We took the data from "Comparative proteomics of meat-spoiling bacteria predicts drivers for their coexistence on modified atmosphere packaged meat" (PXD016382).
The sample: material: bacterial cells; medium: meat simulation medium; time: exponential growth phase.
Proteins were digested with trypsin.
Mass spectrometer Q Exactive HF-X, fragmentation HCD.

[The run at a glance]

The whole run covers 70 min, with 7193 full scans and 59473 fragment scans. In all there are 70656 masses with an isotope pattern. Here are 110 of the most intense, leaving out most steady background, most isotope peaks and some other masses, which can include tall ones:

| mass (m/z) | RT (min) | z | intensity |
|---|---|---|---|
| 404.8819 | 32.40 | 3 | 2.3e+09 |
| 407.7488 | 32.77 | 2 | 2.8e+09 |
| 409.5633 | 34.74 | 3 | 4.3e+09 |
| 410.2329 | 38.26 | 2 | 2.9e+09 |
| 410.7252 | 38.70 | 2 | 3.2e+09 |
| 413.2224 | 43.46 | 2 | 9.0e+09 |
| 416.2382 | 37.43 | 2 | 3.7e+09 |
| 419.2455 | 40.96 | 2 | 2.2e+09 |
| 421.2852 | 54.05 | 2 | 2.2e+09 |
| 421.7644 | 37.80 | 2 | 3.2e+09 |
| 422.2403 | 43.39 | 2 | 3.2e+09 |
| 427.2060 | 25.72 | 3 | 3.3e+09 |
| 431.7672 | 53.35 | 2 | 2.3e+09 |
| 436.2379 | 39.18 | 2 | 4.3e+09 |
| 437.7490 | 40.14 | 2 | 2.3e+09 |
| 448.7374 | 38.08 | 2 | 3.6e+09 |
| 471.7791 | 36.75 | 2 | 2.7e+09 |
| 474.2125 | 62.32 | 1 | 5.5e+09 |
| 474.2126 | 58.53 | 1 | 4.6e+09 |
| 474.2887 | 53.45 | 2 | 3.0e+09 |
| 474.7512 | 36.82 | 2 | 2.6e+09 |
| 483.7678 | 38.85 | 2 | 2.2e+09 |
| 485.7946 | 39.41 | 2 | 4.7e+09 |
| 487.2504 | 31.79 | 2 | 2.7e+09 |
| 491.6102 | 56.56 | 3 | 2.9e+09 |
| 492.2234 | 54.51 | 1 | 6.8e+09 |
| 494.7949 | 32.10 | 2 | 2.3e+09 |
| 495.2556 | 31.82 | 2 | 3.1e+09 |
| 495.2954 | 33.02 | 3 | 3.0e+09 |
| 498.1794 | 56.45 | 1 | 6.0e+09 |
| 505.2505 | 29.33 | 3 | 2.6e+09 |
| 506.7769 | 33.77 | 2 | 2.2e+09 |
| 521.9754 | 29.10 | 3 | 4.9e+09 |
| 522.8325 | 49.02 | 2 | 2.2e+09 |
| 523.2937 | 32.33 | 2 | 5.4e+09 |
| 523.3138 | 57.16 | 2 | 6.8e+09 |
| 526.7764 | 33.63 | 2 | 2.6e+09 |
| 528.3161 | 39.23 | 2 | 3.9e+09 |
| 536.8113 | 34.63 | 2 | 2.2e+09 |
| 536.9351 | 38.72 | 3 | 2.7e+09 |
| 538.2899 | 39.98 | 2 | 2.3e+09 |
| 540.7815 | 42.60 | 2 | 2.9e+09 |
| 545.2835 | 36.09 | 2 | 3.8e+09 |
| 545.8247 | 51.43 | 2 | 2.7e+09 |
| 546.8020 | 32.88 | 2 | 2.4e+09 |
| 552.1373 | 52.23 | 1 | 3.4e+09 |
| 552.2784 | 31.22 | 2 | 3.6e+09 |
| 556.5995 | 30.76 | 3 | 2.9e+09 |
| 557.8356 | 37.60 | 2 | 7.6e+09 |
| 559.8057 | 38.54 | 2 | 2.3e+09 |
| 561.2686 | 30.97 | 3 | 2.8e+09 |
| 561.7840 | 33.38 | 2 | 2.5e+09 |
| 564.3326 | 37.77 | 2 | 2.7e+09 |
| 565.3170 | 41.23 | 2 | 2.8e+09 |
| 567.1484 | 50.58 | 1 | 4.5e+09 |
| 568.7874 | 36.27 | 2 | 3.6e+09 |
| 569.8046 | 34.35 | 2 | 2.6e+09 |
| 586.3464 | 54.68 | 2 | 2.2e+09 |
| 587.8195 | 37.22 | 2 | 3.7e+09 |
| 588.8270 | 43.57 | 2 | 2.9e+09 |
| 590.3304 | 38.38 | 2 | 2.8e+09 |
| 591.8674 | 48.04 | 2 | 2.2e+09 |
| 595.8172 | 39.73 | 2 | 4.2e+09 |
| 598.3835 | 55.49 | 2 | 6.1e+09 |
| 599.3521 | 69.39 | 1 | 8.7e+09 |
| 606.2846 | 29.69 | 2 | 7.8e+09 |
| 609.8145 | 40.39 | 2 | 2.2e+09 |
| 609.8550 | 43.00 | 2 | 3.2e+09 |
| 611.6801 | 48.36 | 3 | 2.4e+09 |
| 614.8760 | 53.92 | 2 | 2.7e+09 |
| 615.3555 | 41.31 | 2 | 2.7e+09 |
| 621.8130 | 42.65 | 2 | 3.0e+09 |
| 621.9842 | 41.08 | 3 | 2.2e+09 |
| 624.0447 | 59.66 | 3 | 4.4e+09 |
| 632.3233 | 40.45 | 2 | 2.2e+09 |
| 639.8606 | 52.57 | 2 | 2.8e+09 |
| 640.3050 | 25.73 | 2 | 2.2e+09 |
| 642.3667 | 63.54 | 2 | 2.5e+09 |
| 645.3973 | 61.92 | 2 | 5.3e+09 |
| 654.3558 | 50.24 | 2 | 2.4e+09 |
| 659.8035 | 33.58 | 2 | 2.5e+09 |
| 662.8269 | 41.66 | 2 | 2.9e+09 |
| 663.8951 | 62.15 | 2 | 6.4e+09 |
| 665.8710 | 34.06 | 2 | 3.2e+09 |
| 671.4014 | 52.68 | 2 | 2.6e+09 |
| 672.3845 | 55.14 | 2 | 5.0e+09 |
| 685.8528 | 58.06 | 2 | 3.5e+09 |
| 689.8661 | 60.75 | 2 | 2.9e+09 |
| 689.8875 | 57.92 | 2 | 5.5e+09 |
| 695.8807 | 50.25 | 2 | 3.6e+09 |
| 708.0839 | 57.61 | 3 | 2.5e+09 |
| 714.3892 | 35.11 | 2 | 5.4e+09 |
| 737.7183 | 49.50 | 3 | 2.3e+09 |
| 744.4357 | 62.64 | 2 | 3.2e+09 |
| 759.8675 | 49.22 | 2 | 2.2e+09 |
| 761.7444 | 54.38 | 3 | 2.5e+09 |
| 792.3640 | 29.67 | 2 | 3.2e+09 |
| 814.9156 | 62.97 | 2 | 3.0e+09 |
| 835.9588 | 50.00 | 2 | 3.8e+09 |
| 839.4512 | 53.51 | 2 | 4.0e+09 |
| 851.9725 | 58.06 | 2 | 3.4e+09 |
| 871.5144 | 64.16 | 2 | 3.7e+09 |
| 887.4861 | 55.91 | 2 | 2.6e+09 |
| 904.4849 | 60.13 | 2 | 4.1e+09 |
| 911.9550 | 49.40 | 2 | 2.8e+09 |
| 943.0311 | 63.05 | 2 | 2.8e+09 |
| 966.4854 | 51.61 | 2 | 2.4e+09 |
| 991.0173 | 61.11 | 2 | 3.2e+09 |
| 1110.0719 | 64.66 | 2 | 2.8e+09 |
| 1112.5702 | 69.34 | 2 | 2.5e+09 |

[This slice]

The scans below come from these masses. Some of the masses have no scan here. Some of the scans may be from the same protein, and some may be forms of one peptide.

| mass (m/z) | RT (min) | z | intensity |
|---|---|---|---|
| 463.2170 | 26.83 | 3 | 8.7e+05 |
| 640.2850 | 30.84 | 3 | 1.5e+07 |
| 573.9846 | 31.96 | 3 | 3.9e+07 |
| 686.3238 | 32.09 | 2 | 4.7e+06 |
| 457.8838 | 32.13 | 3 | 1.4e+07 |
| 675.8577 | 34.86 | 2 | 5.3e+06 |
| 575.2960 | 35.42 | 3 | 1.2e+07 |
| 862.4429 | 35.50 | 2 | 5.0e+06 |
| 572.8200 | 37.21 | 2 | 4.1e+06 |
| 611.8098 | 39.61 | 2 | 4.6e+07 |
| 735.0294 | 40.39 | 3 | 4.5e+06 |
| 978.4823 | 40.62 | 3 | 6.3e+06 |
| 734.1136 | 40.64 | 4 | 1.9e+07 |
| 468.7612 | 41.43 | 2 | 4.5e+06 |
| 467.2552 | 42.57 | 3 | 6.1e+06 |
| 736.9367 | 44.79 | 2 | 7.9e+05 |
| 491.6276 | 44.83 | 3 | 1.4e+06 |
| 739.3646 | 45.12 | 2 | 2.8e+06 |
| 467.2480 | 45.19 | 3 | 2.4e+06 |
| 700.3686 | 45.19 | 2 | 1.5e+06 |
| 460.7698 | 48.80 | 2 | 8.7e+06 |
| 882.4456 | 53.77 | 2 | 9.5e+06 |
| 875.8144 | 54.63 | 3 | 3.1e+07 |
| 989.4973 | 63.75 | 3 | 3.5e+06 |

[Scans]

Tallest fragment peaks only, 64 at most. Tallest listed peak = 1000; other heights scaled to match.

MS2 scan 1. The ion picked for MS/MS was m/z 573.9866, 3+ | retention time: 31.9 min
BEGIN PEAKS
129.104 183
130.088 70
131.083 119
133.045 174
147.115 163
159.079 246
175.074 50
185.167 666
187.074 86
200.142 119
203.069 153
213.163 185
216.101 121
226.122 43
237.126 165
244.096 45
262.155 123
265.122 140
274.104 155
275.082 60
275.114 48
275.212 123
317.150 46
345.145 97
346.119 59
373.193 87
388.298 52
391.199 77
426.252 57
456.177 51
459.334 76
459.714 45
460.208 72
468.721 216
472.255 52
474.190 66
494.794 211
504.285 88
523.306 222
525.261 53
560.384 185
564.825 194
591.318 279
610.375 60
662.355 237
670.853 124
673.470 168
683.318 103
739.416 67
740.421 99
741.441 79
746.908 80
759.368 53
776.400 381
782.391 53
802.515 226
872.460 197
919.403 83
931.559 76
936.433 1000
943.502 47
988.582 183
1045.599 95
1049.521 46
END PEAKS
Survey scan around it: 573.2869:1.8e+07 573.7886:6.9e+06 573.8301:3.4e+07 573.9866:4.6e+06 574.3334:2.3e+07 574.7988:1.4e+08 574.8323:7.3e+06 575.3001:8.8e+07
Ranking:
- NLTDRKPIVSGSGYGR - tentative
From: L,D-TPase catalytic domain-containing protein (CKN69_05240, A0A7Z8CZA0), if the peptide is right
Ion assignments:
- 683.318: y7
- 782.391: y8
- 746.908: y14++
- 200.142: a2

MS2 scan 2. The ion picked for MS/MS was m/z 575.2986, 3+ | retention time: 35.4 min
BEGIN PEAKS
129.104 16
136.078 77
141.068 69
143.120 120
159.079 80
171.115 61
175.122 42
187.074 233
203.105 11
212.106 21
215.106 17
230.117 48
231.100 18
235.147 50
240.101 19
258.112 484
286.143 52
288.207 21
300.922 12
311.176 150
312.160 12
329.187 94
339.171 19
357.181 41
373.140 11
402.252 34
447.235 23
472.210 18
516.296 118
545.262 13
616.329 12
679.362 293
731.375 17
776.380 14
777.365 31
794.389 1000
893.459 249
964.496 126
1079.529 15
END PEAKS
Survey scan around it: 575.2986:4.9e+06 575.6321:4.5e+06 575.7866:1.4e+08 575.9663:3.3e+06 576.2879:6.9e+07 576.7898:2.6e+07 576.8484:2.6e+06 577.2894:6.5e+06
Ranking:
- YVTELSNQYSTYKK - tentative
From: L,D-TPase catalytic domain-containing protein (CKN69_05240, A0A7Z8CZA0), if the peptide is right
Ion assignments:
- 616.329: y10++
- 731.375: y12++
- 235.147: a2
- 136.078: immonium Y

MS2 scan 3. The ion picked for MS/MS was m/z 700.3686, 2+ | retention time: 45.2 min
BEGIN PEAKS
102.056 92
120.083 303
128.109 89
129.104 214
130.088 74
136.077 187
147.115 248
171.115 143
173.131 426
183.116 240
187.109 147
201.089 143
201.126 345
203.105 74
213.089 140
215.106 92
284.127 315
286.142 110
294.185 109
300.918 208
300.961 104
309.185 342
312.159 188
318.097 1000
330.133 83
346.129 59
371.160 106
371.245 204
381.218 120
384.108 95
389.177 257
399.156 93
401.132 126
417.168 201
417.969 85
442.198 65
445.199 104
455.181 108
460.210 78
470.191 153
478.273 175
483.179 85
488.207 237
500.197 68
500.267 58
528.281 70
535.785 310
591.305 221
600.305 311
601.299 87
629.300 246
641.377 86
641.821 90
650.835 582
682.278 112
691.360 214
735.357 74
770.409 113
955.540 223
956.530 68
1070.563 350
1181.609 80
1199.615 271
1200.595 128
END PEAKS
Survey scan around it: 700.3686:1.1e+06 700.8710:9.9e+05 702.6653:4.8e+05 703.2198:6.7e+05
Ranking:
- VTEN(+0.98)GKELFSFK - firm
From: L,D-TPase catalytic domain-containing protein (CKN69_05240, A0A7Z8CZA0)
Ion assignments:
- 147.115: y1
- 294.185: y2
- 381.218: y3
- 528.281: y4
- 641.377: y5
- 770.409: y6
- 955.540: y8
- 478.273: y8++
- 1070.563: y9
- 535.785: y9++
- 1199.615: y10
- 600.305: y10++
- 650.835: y11++
- 201.126: b2
- 445.199: b4
- 129.104: y1-H2O
- 130.088: y1-NH3
- 1181.609: y10-H2O
- 591.305: y10-H2O++
- 641.821: y11-H2O++
- 183.116: b2-H2O
- 312.159: b3-H2O
- 173.131: a2
- 691.360: parent-H2O++
- 346.129: int TEN(+0.98)
- 102.056: immonium E
- 120.083: immonium F

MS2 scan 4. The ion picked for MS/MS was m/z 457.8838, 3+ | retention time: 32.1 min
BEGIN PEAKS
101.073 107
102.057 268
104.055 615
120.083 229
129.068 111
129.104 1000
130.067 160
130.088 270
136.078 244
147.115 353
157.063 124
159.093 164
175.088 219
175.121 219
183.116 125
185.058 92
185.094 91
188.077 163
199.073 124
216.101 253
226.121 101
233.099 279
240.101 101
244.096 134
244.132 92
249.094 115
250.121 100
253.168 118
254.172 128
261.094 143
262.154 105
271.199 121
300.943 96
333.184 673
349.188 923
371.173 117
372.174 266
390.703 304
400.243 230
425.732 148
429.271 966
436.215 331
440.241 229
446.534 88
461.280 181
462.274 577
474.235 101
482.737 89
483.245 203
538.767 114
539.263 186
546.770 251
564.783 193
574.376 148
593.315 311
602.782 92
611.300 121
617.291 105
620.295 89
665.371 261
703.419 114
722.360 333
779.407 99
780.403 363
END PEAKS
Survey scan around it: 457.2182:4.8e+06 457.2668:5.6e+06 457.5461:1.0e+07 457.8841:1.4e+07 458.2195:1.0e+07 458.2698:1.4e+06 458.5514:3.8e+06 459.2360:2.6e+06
Ranking:
- NEYDKEMLSSR - firm
From: 50S rRNA methyltransferase (CKN69_08565, A0A7Z8CY20)
Ion assignments:
- 175.121: y1
- 262.154: y2
- 349.188: y3
- 462.274: y4
- 593.315: y5
- 722.360: y6
- 425.732: y7++
- 483.245: y8++
- 564.783: y9++
- 244.096: b2
- 620.295: y10-H2O++
- 216.101: a2
- 102.057: immonium E
- 104.055: immonium M
- 136.078: immonium Y

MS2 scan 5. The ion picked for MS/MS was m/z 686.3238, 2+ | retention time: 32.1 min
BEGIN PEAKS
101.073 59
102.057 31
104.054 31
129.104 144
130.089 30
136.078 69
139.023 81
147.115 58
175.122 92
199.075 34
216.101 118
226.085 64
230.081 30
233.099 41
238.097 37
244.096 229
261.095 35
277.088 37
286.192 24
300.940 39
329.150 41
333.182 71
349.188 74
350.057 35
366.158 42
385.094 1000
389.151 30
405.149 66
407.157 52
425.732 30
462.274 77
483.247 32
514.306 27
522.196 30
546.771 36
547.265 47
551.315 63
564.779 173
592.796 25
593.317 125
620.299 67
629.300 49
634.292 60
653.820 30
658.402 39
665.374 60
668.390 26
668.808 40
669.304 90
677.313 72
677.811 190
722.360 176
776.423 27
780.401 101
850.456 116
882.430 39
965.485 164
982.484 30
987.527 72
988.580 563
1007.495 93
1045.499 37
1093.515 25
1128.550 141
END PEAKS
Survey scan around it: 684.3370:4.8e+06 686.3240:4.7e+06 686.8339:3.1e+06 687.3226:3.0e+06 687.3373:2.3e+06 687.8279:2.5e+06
The same neutral mass as scan 4, in a different charge state and at about the same time. Shared peaks include that scan's y1, y3, y4, y5, y6, y7++, y8++ and y9++.
Ranking:
- NEYDKEMLSSR - firm
From: 50S rRNA methyltransferase (CKN69_08565, A0A7Z8CY20)
Ion assignments:
- 175.122: y1
- 349.188: y3
- 462.274: y4
- 593.317: y5
- 722.360: y6
- 850.456: y7
- 425.732: y7++
- 965.485: y8
- 483.247: y8++
- 1128.550: y9
- 564.779: y9++
- 629.300: y10++
- 244.096: b2
- 522.196: b4
- 620.299: y10-H2O++
- 226.085: b2-H2O
- 389.151: b3-H2O
- 216.101: a2
- 677.313: parent-H2O++
- 677.811: parent-NH3++
- 102.057: immonium E
- 104.054: immonium M
- 136.078: immonium Y

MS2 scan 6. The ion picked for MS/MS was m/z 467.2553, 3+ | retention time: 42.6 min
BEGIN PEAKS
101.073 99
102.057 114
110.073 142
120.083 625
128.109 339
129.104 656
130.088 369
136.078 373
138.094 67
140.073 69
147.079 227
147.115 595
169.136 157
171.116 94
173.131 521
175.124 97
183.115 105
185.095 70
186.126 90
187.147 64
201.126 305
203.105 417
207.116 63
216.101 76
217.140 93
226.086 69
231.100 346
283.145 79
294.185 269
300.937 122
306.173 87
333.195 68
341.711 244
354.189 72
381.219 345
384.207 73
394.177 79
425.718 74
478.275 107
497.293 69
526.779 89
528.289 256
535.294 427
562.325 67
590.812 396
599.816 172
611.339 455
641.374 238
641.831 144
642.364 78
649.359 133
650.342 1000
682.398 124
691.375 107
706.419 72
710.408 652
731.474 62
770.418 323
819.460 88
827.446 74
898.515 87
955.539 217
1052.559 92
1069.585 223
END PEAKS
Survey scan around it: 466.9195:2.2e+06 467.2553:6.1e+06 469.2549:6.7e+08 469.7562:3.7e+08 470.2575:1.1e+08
Ranking:
- VTENGKELFSFK at M+1 - firm
From: L,D-TPase catalytic domain-containing protein (CKN69_05240, A0A7Z8CZA0)
Ion assignments:
- 147.115: y1
- 294.185: y2
- 381.219: y3
- 528.289: y4
- 641.374: y5
- 770.418: y6
- 898.515: y7
- 955.539: y8
- 478.275: y8++
- 1069.585: y9
- 535.294: y9++
- 599.816: y10++
- 650.342: y11++
- 201.126: b2
- 129.104: y1-H2O
- 130.088: y1-NH3
- 1052.559: y9-NH3
- 526.779: y9-NH3++
- 590.812: y10-H2O++
- 641.831: y11-NH3++
- 183.115: b2-H2O
- 173.131: a2
- 186.126: int GK
- 203.105: int TE-CO
- 231.100: int TE
- 102.057: immonium E
- 120.083: immonium F

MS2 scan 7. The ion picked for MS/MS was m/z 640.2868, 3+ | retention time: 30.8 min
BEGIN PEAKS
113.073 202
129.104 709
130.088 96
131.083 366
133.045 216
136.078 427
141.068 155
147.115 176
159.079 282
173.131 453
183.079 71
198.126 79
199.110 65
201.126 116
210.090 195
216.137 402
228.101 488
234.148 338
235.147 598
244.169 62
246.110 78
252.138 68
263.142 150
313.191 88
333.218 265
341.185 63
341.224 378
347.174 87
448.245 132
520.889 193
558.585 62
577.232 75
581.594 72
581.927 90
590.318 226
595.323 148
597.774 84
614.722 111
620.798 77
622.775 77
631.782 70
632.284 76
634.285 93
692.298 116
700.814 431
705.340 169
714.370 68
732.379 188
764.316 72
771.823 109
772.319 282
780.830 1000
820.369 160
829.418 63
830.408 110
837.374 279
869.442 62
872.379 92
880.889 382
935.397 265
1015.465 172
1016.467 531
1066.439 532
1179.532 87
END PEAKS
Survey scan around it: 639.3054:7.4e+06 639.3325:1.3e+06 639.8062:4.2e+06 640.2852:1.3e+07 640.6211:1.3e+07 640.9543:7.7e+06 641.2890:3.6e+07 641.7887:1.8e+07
Ranking:
- GTSLC(+57.02)C(+57.02)EQNHHFDVSK - firm
From: 50S rRNA methyltransferase (CKN69_08565, A0A7Z8CY20)
Ion assignments:
- 147.115: y1
- 234.148: y2
- 333.218: y3
- 448.245: y4
- 595.323: y5
- 732.379: y6
- 869.442: y7
- 620.798: y10++
- 700.814: y11++
- 780.830: y12++
- 837.374: y13++
- 558.585: y13+++
- 880.889: y14++
- 159.079: b2
- 246.110: b3
- 129.104: y1-H2O
- 130.088: y1-NH3
- 216.137: y2-H2O
- 714.370: y6-H2O
- 692.298: y11-NH3++
- 771.823: y12-H2O++
- 772.319: y12-NH3++
- 872.379: y14-NH3++
- 141.068: b2-H2O
- 228.101: b3-H2O
- 341.185: b4-H2O
- 131.083: a2
- 634.285: parent-H2O+++
- 173.131: int SL-CO
- 201.126: int SL
- 133.045: immonium C(cam)

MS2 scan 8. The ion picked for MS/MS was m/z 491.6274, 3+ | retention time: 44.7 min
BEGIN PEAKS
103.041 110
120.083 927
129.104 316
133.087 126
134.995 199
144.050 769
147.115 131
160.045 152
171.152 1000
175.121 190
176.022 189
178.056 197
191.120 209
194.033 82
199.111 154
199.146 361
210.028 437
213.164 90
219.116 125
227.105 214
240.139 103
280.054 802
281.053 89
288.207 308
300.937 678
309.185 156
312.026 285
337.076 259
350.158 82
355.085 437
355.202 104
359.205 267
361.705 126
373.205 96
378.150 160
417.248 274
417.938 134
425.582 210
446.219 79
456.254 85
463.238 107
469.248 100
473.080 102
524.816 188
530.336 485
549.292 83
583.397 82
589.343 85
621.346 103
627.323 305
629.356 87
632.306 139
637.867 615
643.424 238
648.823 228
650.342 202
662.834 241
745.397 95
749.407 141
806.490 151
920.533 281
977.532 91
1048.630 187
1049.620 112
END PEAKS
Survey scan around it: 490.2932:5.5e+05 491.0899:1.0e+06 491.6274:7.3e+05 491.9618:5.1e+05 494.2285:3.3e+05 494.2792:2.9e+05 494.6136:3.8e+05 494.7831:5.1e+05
Ranking:
- VVPEKNYLIELR - firm
From: 50S rRNA methyltransferase (CKN69_08565, A0A7Z8CY20)
Ion assignments:
- 175.121: y1
- 288.207: y2
- 417.248: y3
- 530.336: y4
- 643.424: y5
- 806.490: y6
- 920.533: y7
- 1048.630: y8
- 524.816: y8++
- 589.343: y9++
- 637.867: y10++
- 425.582: y10+++
- 199.146: b2
- 629.356: y10-NH3++
- 171.152: a2
- 355.202: int PEK
- 469.248: int PEKN
- 745.397: int PEKNYL

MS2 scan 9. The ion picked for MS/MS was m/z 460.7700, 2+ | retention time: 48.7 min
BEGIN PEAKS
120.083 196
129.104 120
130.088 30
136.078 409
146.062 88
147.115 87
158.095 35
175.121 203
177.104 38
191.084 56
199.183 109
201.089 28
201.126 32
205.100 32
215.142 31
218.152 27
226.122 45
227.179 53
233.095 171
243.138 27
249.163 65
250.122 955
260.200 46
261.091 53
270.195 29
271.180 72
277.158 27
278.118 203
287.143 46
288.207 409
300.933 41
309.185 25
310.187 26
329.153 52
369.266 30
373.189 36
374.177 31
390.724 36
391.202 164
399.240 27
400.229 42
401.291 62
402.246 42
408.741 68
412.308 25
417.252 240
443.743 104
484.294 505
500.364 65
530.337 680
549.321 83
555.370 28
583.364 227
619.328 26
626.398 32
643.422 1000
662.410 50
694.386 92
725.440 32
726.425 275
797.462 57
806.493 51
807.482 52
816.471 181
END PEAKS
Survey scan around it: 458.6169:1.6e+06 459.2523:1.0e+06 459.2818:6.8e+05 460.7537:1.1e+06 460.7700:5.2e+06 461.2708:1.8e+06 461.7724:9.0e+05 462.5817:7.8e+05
Relative to scan 8, this peptide measures about 552.33 Da lighter. Shared peaks include scan 8's y1, y2, y3, y4, y5 and y6.
Ranking:
- NYLIELR - firm
From: 50S rRNA methyltransferase (CKN69_08565, A0A7Z8CY20)
Ion assignments:
- 175.121: y1
- 288.207: y2
- 417.252: y3
- 530.337: y4
- 643.422: y5
- 806.493: y6
- 278.118: b2
- 391.202: b3
- 158.095: y1-NH3
- 270.195: y2-H2O
- 271.180: y2-NH3
- 399.240: y3-H2O
- 400.229: y3-NH3
- 626.398: y5-NH3
- 261.091: b2-NH3
- 373.189: b3-H2O
- 374.177: b3-NH3
- 250.122: a2
- 199.183: int LI-CO
- 215.142: int IE-CO
- 227.179: int LI
- 243.138: int IE
- 249.163: int YL-CO
- 277.158: int YL
- 136.078: immonium Y

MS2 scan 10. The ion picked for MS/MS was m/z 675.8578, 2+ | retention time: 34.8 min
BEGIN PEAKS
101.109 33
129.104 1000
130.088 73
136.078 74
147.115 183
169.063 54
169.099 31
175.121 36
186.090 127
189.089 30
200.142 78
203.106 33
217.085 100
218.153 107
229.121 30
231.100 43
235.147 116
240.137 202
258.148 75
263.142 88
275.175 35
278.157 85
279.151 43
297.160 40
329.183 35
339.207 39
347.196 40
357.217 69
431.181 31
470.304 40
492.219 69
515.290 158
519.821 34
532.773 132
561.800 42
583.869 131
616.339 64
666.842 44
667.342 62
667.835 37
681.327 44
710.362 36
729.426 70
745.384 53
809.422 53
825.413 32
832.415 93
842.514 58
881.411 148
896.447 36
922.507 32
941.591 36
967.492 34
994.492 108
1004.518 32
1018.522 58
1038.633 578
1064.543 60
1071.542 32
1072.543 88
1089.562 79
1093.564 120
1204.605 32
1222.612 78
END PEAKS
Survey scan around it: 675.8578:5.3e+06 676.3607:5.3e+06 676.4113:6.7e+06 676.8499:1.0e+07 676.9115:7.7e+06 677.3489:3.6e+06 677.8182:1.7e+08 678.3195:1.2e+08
Ranking:
- KEVLGNTFDEAK - firm
From: L,D-TPase catalytic domain-containing protein (CKN69_05240, A0A7Z8CZA0)
Ion assignments:
- 147.115: y1
- 218.153: y2
- 347.196: y3
- 881.411: y8
- 994.492: y9
- 1093.564: y10
- 1222.612: y11
- 258.148: b2
- 357.217: b3
- 470.304: b4
- 1004.518: b9
- 1204.605: b11
- 129.104: y1-H2O
- 130.088: y1-NH3
- 200.142: y2-H2O
- 329.183: y3-H2O
- 240.137: b2-H2O
- 339.207: b3-H2O
- 101.109: a1
- 667.342: parent-NH3++
Probably co-isolated: GQKPVILTPEAAK, 2+, precursor 676.41. Ions: b2 186.090, y5 515.290, y6 616.339, y7 729.426, y8 842.514, y10 1038.633

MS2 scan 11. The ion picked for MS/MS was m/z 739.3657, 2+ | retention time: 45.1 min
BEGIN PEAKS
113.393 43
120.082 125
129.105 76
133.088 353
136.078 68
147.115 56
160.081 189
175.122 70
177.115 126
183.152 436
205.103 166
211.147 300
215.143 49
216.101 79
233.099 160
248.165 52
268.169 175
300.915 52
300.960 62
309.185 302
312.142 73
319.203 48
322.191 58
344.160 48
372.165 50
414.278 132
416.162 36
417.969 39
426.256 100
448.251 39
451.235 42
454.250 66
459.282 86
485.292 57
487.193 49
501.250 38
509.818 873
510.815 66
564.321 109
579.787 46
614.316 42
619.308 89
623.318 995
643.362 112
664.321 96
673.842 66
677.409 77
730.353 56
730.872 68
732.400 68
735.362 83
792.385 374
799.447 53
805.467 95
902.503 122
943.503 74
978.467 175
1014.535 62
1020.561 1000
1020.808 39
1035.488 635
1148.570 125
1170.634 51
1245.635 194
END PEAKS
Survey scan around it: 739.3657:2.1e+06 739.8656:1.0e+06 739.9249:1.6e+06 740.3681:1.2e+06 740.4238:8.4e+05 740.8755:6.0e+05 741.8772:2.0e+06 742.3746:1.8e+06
Ranking:
- MTPLGWGASEEATK - firm
From: 50S rRNA methyltransferase (CKN69_08565, A0A7Z8CY20)
Ion assignments:
- 147.115: y1
- 248.165: y2
- 319.203: y3
- 448.251: y4
- 664.321: y6
- 735.362: y7
- 792.385: y8
- 978.467: y9
- 1035.488: y10
- 1148.570: y11
- 1245.635: y12
- 623.318: y12++
- 673.842: y13++
- 233.099: b2
- 129.105: y1-H2O
- 614.316: y12-H2O++
- 312.142: b3-H2O
- 205.103: a2
- 730.353: parent-H2O++
- 216.101: int GAS
- 268.169: int PLG
- 454.250: int PLGW

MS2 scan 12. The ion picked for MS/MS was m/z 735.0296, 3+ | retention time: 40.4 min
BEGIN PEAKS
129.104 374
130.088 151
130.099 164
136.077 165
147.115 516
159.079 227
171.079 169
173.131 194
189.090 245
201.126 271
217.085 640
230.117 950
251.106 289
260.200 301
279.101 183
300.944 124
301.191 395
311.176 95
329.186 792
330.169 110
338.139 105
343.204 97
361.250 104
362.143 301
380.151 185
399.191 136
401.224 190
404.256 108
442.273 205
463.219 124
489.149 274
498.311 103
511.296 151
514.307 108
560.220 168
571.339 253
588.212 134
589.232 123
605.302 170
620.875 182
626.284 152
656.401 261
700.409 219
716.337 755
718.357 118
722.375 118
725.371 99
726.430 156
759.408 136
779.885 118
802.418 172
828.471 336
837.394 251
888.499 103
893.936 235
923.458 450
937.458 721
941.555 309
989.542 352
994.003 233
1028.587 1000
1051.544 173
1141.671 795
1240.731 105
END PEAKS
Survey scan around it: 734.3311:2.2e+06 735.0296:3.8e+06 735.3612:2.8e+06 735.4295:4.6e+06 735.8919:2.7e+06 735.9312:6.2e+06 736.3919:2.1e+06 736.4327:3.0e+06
Ranking:
- TDISLDDTYQKPTVYSNDK - firm
From: L,D-TPase catalytic domain-containing protein (CKN69_05240, A0A7Z8CZA0)
Ion assignments:
- 147.115: y1
- 463.219: y4
- 626.284: y5
- 923.458: y8
- 1051.544: y9
- 722.375: y12++
- 779.885: y13++
- 837.394: y14++
- 893.936: y15++
- 937.458: y16++
- 994.003: y17++
- 217.085: b2
- 330.169: b3
- 129.104: y1-H2O
- 130.088: y1-NH3
- 399.191: b4-H2O
- 189.090: a2
- 380.151: int DTY
- 136.077: immonium Y

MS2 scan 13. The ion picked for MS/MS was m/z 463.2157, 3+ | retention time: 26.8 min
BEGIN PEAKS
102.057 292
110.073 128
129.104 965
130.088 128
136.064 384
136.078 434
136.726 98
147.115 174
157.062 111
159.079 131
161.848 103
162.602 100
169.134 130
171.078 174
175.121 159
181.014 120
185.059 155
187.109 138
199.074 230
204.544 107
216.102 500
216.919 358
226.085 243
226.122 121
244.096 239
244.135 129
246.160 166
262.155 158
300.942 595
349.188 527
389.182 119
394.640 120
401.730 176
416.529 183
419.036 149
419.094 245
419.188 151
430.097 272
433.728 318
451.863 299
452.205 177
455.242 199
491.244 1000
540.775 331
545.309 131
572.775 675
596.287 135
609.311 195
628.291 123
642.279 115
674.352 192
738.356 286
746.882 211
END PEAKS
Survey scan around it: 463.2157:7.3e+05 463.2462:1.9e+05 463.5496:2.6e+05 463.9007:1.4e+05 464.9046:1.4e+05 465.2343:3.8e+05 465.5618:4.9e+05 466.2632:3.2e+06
Relative to scan 5, this peptide measures about 15.99 Da heavier. Recurring here: that scan's b2, y1 and y3. Moved by the same mass, divided by the ion's charge: scan 5's y5 to 609.311, y6 to 738.356, y7++ to 433.728, y8++ to 491.244, y9++ to 572.775.
Ranking:
- NEYDKEM(+15.99)LSSR - firm
From: 50S rRNA methyltransferase (CKN69_08565, A0A7Z8CY20)
Ion assignments:
- 175.121: y1
- 262.155: y2
- 349.188: y3
- 609.311: y5
- 738.356: y6
- 433.728: y7++
- 491.244: y8++
- 572.775: y9++
- 244.096: b2
- 545.309: y5-CH4SO
- 674.352: y6-CH4SO
- 401.730: y7-CH4SO++
- 540.775: y9-CH4SO++
- 628.291: y10-H2O++
- 226.085: b2-H2O
- 216.102: a2
- 102.057: immonium E
- 136.078: immonium Y

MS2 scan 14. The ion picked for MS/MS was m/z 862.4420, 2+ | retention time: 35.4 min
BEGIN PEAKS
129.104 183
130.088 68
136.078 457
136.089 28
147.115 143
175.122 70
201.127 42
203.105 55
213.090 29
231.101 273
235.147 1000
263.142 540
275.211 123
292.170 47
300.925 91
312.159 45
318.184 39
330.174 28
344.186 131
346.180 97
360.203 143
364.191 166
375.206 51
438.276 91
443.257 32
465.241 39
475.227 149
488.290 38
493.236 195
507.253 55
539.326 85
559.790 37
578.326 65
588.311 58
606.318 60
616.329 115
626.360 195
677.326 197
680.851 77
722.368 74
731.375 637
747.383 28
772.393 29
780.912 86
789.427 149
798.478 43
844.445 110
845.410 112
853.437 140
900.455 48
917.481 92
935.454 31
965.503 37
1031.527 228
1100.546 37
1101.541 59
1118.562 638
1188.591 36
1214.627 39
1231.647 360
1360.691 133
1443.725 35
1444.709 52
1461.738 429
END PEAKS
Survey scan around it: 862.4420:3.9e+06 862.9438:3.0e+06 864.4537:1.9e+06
Ranking:
- YVTELSNQYSTYKK - firm
From: L,D-TPase catalytic domain-containing protein (CKN69_05240, A0A7Z8CZA0)
Ion assignments:
- 147.115: y1
- 275.211: y2
- 438.276: y3
- 539.326: y4
- 626.360: y5
- 789.427: y6
- 917.481: y7
- 1031.527: y8
- 1118.562: y9
- 559.790: y9++
- 1231.647: y10
- 616.329: y10++
- 1360.691: y11
- 680.851: y11++
- 1461.738: y12
- 731.375: y12++
- 780.912: y13++
- 263.142: b2
- 364.191: b3
- 493.236: b4
- 606.318: b5
- 935.454: b8
- 129.104: y1-H2O
- 130.088: y1-NH3
- 772.393: y6-NH3
- 900.455: y7-NH3
- 1100.546: y9-H2O
- 1101.541: y9-NH3
- 1214.627: y10-NH3
- 1443.725: y12-H2O
- 1444.709: y12-NH3
- 722.368: y12-H2O++
- 346.180: b3-H2O
- 475.227: b4-H2O
- 588.311: b5-H2O
- 235.147: a2
- 465.241: a4
- 578.326: a5
- 853.437: parent-H2O++
- 201.127: int VT
- 203.105: int TE-CO
- 213.090: int TE-H2O
- 231.101: int TE
- 292.170: int YK
- 344.186: int TEL
- 443.257: int VTEL
- 136.078: immonium Y

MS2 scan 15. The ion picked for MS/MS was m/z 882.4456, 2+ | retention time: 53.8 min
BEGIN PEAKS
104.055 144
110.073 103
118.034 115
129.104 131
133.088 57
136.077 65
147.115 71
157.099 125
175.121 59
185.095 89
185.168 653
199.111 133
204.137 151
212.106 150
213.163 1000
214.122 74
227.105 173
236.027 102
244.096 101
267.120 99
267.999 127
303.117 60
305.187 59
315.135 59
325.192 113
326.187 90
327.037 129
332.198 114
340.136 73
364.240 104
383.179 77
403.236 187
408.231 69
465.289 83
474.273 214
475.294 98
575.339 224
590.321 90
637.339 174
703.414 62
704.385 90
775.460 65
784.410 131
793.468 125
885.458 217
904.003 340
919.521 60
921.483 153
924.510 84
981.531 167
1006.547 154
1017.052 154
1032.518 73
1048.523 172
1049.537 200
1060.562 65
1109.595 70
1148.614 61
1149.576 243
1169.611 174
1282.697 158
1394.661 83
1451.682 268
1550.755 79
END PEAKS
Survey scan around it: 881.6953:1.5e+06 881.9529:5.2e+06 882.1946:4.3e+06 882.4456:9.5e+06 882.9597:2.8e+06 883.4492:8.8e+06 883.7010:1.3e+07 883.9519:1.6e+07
Ranking: none found

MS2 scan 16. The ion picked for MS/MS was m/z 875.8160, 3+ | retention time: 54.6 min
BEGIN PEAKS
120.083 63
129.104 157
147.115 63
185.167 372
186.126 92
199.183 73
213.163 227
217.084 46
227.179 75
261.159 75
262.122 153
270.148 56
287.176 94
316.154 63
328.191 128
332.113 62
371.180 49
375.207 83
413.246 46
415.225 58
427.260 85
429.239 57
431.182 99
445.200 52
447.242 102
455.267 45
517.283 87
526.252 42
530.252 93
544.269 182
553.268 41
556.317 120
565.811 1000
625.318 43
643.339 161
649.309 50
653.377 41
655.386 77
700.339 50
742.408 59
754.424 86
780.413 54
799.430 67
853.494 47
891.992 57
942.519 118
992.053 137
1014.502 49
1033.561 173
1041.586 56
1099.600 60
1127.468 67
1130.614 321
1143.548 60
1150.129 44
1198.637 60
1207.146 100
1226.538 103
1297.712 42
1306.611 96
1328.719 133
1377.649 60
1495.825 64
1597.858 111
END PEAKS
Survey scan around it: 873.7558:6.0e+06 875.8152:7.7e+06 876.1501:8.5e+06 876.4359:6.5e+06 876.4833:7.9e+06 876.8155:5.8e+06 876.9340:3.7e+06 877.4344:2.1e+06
Ranking:
- VLDTDVVTGKPATPTPPGVFSVWNK - firm
From: L,D-TPase catalytic domain-containing protein (CKN69_05240, A0A7Z8CZA0)
Ion assignments:
- 147.115: y1
- 261.159: y2
- 447.242: y3
- 780.413: y6
- 1033.561: y9
- 517.283: y9++
- 1130.614: y10
- 565.811: y10++
- 1328.719: y12
- 1597.858: y15
- 799.430: y15++
- 891.992: y17++
- 942.519: y18++
- 992.053: y19++
- 1041.586: y20++
- 1207.146: y23++
- 213.163: b2
- 328.191: b3
- 429.239: b4
- 544.269: b5
- 643.339: b6
- 742.408: b7
- 1297.712: b13
- 1495.825: b15
- 129.104: y1-H2O
- 1198.637: y23-NH3++
- 185.167: a2
- 186.126: int GK
- 217.084: int DT
- 270.148: int PAT
- 287.176: int TGK
- 316.154: int TDV
- 332.113: int DTD
- 415.225: int TDVV
- 431.182: int DTDV
- 445.200: int LDTD
- 120.083: immonium F
Probably co-isolated: FNLAYETNVFYQDK, 2+, precursor 876.43. Ions: b2 262.122, b3 375.207, y4 553.268, y5 700.339, y8 1014.502, y9 1143.548, y10 1306.611, y11 1377.649

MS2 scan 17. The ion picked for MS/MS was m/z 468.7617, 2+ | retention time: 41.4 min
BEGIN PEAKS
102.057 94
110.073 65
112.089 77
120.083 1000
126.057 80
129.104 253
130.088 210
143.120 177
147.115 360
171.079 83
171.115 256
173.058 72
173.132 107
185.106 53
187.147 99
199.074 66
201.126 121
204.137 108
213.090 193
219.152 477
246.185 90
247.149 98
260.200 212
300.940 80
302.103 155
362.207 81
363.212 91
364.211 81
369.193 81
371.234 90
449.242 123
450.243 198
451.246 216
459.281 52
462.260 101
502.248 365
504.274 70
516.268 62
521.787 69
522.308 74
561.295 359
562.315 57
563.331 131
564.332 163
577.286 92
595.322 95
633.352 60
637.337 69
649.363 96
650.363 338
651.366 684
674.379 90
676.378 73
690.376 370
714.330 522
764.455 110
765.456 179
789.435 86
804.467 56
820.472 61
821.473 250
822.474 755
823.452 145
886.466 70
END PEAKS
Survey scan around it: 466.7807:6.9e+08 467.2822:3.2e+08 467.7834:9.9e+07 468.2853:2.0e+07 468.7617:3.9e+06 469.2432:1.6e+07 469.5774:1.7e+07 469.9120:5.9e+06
Ranking:
- FVLDSEVK - firm
From: Aquaporin (CKN69_04630, A0A2R8A3Q2)
Ion assignments:
- 147.115: y1
- 246.185: y2
- 462.260: y4
- 577.286: y5
- 690.376: y6
- 789.435: y7
- 247.149: b2
- 129.104: y1-H2O
- 130.088: y1-NH3
- 219.152: a2
- 102.057: immonium E
- 120.083: immonium F
Probably co-isolated: ESFRPDLGDEIK, 3+, precursor 469.24. Ions: y2 260.200, y4 504.274, y5 561.295, y6 674.379, y8 886.466

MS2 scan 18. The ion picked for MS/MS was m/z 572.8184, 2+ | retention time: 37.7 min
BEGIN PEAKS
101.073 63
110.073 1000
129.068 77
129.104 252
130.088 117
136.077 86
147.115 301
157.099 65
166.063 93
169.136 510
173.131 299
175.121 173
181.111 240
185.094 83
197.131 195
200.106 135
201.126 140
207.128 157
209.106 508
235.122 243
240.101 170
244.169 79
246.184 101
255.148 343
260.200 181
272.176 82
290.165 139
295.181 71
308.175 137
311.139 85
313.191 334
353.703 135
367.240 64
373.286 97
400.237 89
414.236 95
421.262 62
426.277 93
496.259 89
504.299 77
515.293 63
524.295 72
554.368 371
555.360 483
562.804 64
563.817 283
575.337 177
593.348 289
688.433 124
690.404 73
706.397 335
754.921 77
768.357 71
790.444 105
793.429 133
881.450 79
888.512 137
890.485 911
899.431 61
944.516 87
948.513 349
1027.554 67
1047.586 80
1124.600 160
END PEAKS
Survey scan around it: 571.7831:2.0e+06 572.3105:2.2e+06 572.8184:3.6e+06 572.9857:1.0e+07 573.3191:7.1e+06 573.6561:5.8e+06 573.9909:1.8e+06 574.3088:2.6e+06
Ranking:
- TVVDGVAIENK - tentative
From: L,D-TPase catalytic domain-containing protein (CKN69_05240, A0A7Z8CZA0), if the peptide is right
Ion assignments:
- 147.115: y1
- 944.516: y9
- 201.126: b2
- 130.088: y1-NH3
- 173.131: a2
- 563.817: parent-H2O++

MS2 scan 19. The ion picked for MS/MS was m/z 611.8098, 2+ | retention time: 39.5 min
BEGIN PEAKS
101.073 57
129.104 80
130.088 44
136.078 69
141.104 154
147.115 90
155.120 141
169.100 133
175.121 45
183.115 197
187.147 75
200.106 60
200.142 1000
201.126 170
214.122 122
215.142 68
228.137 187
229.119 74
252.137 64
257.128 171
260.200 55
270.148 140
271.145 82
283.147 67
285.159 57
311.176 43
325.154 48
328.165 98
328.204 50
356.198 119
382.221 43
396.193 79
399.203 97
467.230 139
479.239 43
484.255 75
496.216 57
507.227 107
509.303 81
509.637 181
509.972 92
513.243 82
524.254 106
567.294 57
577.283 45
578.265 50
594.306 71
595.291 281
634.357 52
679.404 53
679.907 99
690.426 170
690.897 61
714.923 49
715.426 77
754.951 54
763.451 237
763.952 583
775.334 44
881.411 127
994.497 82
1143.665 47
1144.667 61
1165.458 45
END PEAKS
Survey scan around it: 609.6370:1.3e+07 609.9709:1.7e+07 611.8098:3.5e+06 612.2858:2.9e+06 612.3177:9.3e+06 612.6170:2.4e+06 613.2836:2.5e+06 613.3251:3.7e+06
Relative to scan 10, this peptide measures about 128.10 Da lighter. Recurring here: scan 10's y1, y8 and y9. Moved by the same mass: that scan's b3 to 229.119 (b2 here).
Ranking:
- EVLGNTFDEAK - good
From: L,D-TPase catalytic domain-containing protein (CKN69_05240, A0A7Z8CZA0)
Ion assignments:
- 147.115: y1
- 881.411: y8
- 994.497: y9
- 229.119: b2
- 130.088: y1-NH3
- 201.126: a2

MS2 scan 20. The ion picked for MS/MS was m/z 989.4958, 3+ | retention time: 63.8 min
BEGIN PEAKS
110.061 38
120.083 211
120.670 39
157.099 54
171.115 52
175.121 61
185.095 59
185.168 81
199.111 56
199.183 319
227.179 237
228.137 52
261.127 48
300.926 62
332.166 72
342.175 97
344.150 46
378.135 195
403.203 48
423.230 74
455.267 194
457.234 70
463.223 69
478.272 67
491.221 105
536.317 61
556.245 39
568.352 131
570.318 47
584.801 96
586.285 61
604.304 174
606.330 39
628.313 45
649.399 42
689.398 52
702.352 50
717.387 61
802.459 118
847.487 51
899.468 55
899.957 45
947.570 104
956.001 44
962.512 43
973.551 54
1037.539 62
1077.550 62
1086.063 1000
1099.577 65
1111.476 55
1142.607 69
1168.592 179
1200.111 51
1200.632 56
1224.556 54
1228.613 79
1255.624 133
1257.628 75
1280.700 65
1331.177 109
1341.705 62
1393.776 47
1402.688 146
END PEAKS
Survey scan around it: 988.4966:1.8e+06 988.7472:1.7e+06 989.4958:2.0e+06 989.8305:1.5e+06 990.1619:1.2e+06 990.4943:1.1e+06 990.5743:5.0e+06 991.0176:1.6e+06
Ranking:
- SPFASNQYDTLLNIFSPSNYQEFKR - good
From: 50S rRNA methyltransferase (CKN69_08565, A0A7Z8CY20)
Ion assignments:
- 175.121: y1
- 1168.592: y9
- 584.801: y9++
- 1255.624: y10
- 628.313: y10++
- 1402.688: y11
- 185.095: b2
- 332.166: b3
- 403.203: b4
- 1111.476: b10
- 1224.556: b11
- 157.099: a2
- 120.083: immonium F

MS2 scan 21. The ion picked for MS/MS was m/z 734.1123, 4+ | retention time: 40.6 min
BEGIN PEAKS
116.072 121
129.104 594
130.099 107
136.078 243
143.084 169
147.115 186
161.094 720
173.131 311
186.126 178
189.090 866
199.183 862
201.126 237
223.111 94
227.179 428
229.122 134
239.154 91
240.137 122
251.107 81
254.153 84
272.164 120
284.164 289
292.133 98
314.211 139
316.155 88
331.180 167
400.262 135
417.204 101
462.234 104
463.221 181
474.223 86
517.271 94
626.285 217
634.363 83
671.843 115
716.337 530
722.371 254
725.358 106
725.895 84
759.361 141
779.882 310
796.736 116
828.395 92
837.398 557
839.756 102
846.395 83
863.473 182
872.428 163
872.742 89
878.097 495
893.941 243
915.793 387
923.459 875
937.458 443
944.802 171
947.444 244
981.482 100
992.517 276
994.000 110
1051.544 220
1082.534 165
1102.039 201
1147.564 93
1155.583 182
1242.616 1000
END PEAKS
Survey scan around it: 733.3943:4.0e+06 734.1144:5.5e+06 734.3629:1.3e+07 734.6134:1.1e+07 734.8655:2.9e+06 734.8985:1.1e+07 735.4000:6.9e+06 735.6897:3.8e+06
Against scan 12, this peptide measures about 730.35 Da heavier. Shared peaks include that scan's y5, y8, y12++, y13++, y14++, y15++, y16++ and y17++. Moved by the same mass: scan 12's b2 to 947.444 (b9 here).
Ranking:
- TSIDEGKTDISLDDTYQKPTVYSNDK - firm
From: L,D-TPase catalytic domain-containing protein (CKN69_05240, A0A7Z8CZA0)
Ion assignments:
- 147.115: y1
- 463.221: y4
- 626.285: y5
- 725.358: y6
- 923.459: y8
- 462.234: y8++
- 671.843: y11++
- 722.371: y12++
- 779.882: y13++
- 837.398: y14++
- 893.941: y15++
- 937.458: y16++
- 994.000: y17++
- 1102.039: y19++
- 796.736: y21+++
- 839.756: y22+++
- 878.097: y23+++
- 915.793: y24+++
- 944.802: y25+++
- 189.090: b2
- 417.204: b4
- 947.444: b9
- 474.223: b9++
- 1147.564: b11
- 129.104: y1-H2O
- 223.111: y4-H2O++
- 517.271: y9-H2O++
- 828.395: y14-H2O++
- 284.164: b3-H2O
- 161.094: a2
- 173.131: int SI-CO
- 186.126: int GK
- 201.126: int SI
- 229.122: int ID
- 251.107: int YS
- 292.133: int YQ
- 316.155: int SID
- 136.078: immonium Y
Probably co-isolated: IISYEQTYAGPVK, 2+, precursor 734.90. Ions: b2 227.179, b3 314.211, y4 400.262, y6 634.363, y8 863.473, y9 992.517, y10 1155.583, y11 1242.616

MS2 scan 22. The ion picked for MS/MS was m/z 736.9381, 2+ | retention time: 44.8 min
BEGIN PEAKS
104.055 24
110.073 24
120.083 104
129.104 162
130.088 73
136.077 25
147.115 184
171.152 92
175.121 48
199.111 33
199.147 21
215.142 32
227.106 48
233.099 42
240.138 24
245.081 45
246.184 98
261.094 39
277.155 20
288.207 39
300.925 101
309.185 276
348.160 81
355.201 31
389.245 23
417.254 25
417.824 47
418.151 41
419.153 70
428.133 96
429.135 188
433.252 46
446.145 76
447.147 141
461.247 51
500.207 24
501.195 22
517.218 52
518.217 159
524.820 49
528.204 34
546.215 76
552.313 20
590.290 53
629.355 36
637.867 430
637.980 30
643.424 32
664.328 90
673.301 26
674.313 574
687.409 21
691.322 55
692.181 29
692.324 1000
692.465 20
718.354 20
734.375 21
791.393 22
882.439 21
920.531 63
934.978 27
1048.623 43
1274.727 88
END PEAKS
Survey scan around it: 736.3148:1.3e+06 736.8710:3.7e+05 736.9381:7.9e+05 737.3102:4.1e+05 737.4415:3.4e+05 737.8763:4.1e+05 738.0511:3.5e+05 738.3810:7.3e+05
Same neutral mass as scan 8, in a different charge state and at about the same time. The peaks in common include that scan's y1, y2, y3, y5, y7, y8, y8++ and y10++.
Ranking:
- VVPEKNYLIELR - firm
From: 50S rRNA methyltransferase (CKN69_08565, A0A7Z8CY20)
Ion assignments:
- 175.121: y1
- 288.207: y2
- 417.254: y3
- 643.424: y5
- 920.531: y7
- 1048.623: y8
- 524.820: y8++
- 1274.727: y10
- 637.867: y10++
- 687.409: y11++
- 199.147: b2
- 629.355: y10-NH3++
- 171.152: a2
- 136.077: immonium Y

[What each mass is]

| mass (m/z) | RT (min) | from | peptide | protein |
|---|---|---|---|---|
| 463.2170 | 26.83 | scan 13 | NEYDKEM(+15.99)LSSR | 50S rRNA methyltransferase (A0A7Z8CY20) |
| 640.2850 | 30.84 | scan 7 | GTSLC(+57.02)C(+57.02)EQNHHFDVSK | 50S rRNA methyltransferase (A0A7Z8CY20) |
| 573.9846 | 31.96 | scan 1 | NLTDRKPIVSGSGYGR (uncertain) | L,D-TPase catalytic domain-containing protein (A0A7Z8CZA0), if the peptide is right |
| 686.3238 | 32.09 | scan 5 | NEYDKEMLSSR | 50S rRNA methyltransferase (A0A7Z8CY20) |
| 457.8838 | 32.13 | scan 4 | NEYDKEMLSSR | 50S rRNA methyltransferase (A0A7Z8CY20) |
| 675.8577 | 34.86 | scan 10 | KEVLGNTFDEAK | L,D-TPase catalytic domain-containing protein (A0A7Z8CZA0) |
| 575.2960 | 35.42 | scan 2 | YVTELSNQYSTYKK (uncertain) | L,D-TPase catalytic domain-containing protein (A0A7Z8CZA0), if the peptide is right |
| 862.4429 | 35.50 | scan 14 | YVTELSNQYSTYKK | L,D-TPase catalytic domain-containing protein (A0A7Z8CZA0) |
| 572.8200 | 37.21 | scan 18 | TVVDGVAIENK (uncertain) | L,D-TPase catalytic domain-containing protein (A0A7Z8CZA0), if the peptide is right |
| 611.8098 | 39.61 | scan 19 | EVLGNTFDEAK | L,D-TPase catalytic domain-containing protein (A0A7Z8CZA0) |
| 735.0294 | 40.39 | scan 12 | TDISLDDTYQKPTVYSNDK | L,D-TPase catalytic domain-containing protein (A0A7Z8CZA0) |
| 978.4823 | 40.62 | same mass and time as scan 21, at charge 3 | TSIDEGKTDISLDDTYQKPTVYSNDK | L,D-TPase catalytic domain-containing protein (A0A7Z8CZA0) |
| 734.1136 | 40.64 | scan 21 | TSIDEGKTDISLDDTYQKPTVYSNDK | L,D-TPase catalytic domain-containing protein (A0A7Z8CZA0) |
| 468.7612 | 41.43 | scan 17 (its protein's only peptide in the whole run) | FVLDSEVK | Aquaporin (A0A2R8A3Q2) (rests on one peptide) |
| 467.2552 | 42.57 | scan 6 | VTENGKELFSFK at M+1 | L,D-TPase catalytic domain-containing protein (A0A7Z8CZA0) |
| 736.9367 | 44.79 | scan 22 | VVPEKNYLIELR | 50S rRNA methyltransferase (A0A7Z8CY20) |
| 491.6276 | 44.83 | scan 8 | VVPEKNYLIELR | 50S rRNA methyltransferase (A0A7Z8CY20) |
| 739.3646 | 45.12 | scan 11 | MTPLGWGASEEATK | 50S rRNA methyltransferase (A0A7Z8CY20) |
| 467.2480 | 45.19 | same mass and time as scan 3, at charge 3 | VTEN(+0.98)GKELFSFK | L,D-TPase catalytic domain-containing protein (A0A7Z8CZA0) |
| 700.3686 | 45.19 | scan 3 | VTEN(+0.98)GKELFSFK | L,D-TPase catalytic domain-containing protein (A0A7Z8CZA0) |
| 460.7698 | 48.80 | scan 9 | NYLIELR | 50S rRNA methyltransferase (A0A7Z8CY20) |
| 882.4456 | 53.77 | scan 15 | not assigned | - |
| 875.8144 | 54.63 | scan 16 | VLDTDVVTGKPATPTPPGVFSVWNK | L,D-TPase catalytic domain-containing protein (A0A7Z8CZA0) |
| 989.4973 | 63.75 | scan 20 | SPFASNQYDTLLNIFSPSNYQEFKR | 50S rRNA methyltransferase (A0A7Z8CY20) |

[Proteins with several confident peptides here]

- Scans 3, 6, 10, 12, 14, 16, 19 and 21: 7 peptides of L,D-TPase catalytic domain-containing protein (CKN69_05240, A0A7Z8CZA0). These scans cover residues 67-78, 161-172, 179-204, 259-272 and 354-378 of its 452 residues. Scans 1, 2 and 18 may belong here too.
- Scans 4, 5, 7, 8, 9, 11, 13, 20 and 22: 6 peptides of 50S rRNA methyltransferase (CKN69_08565, A0A7Z8CY20). These scans cover residues 32-47, 60-70, 151-175, 186-197 and 248-261 of its 285 residues.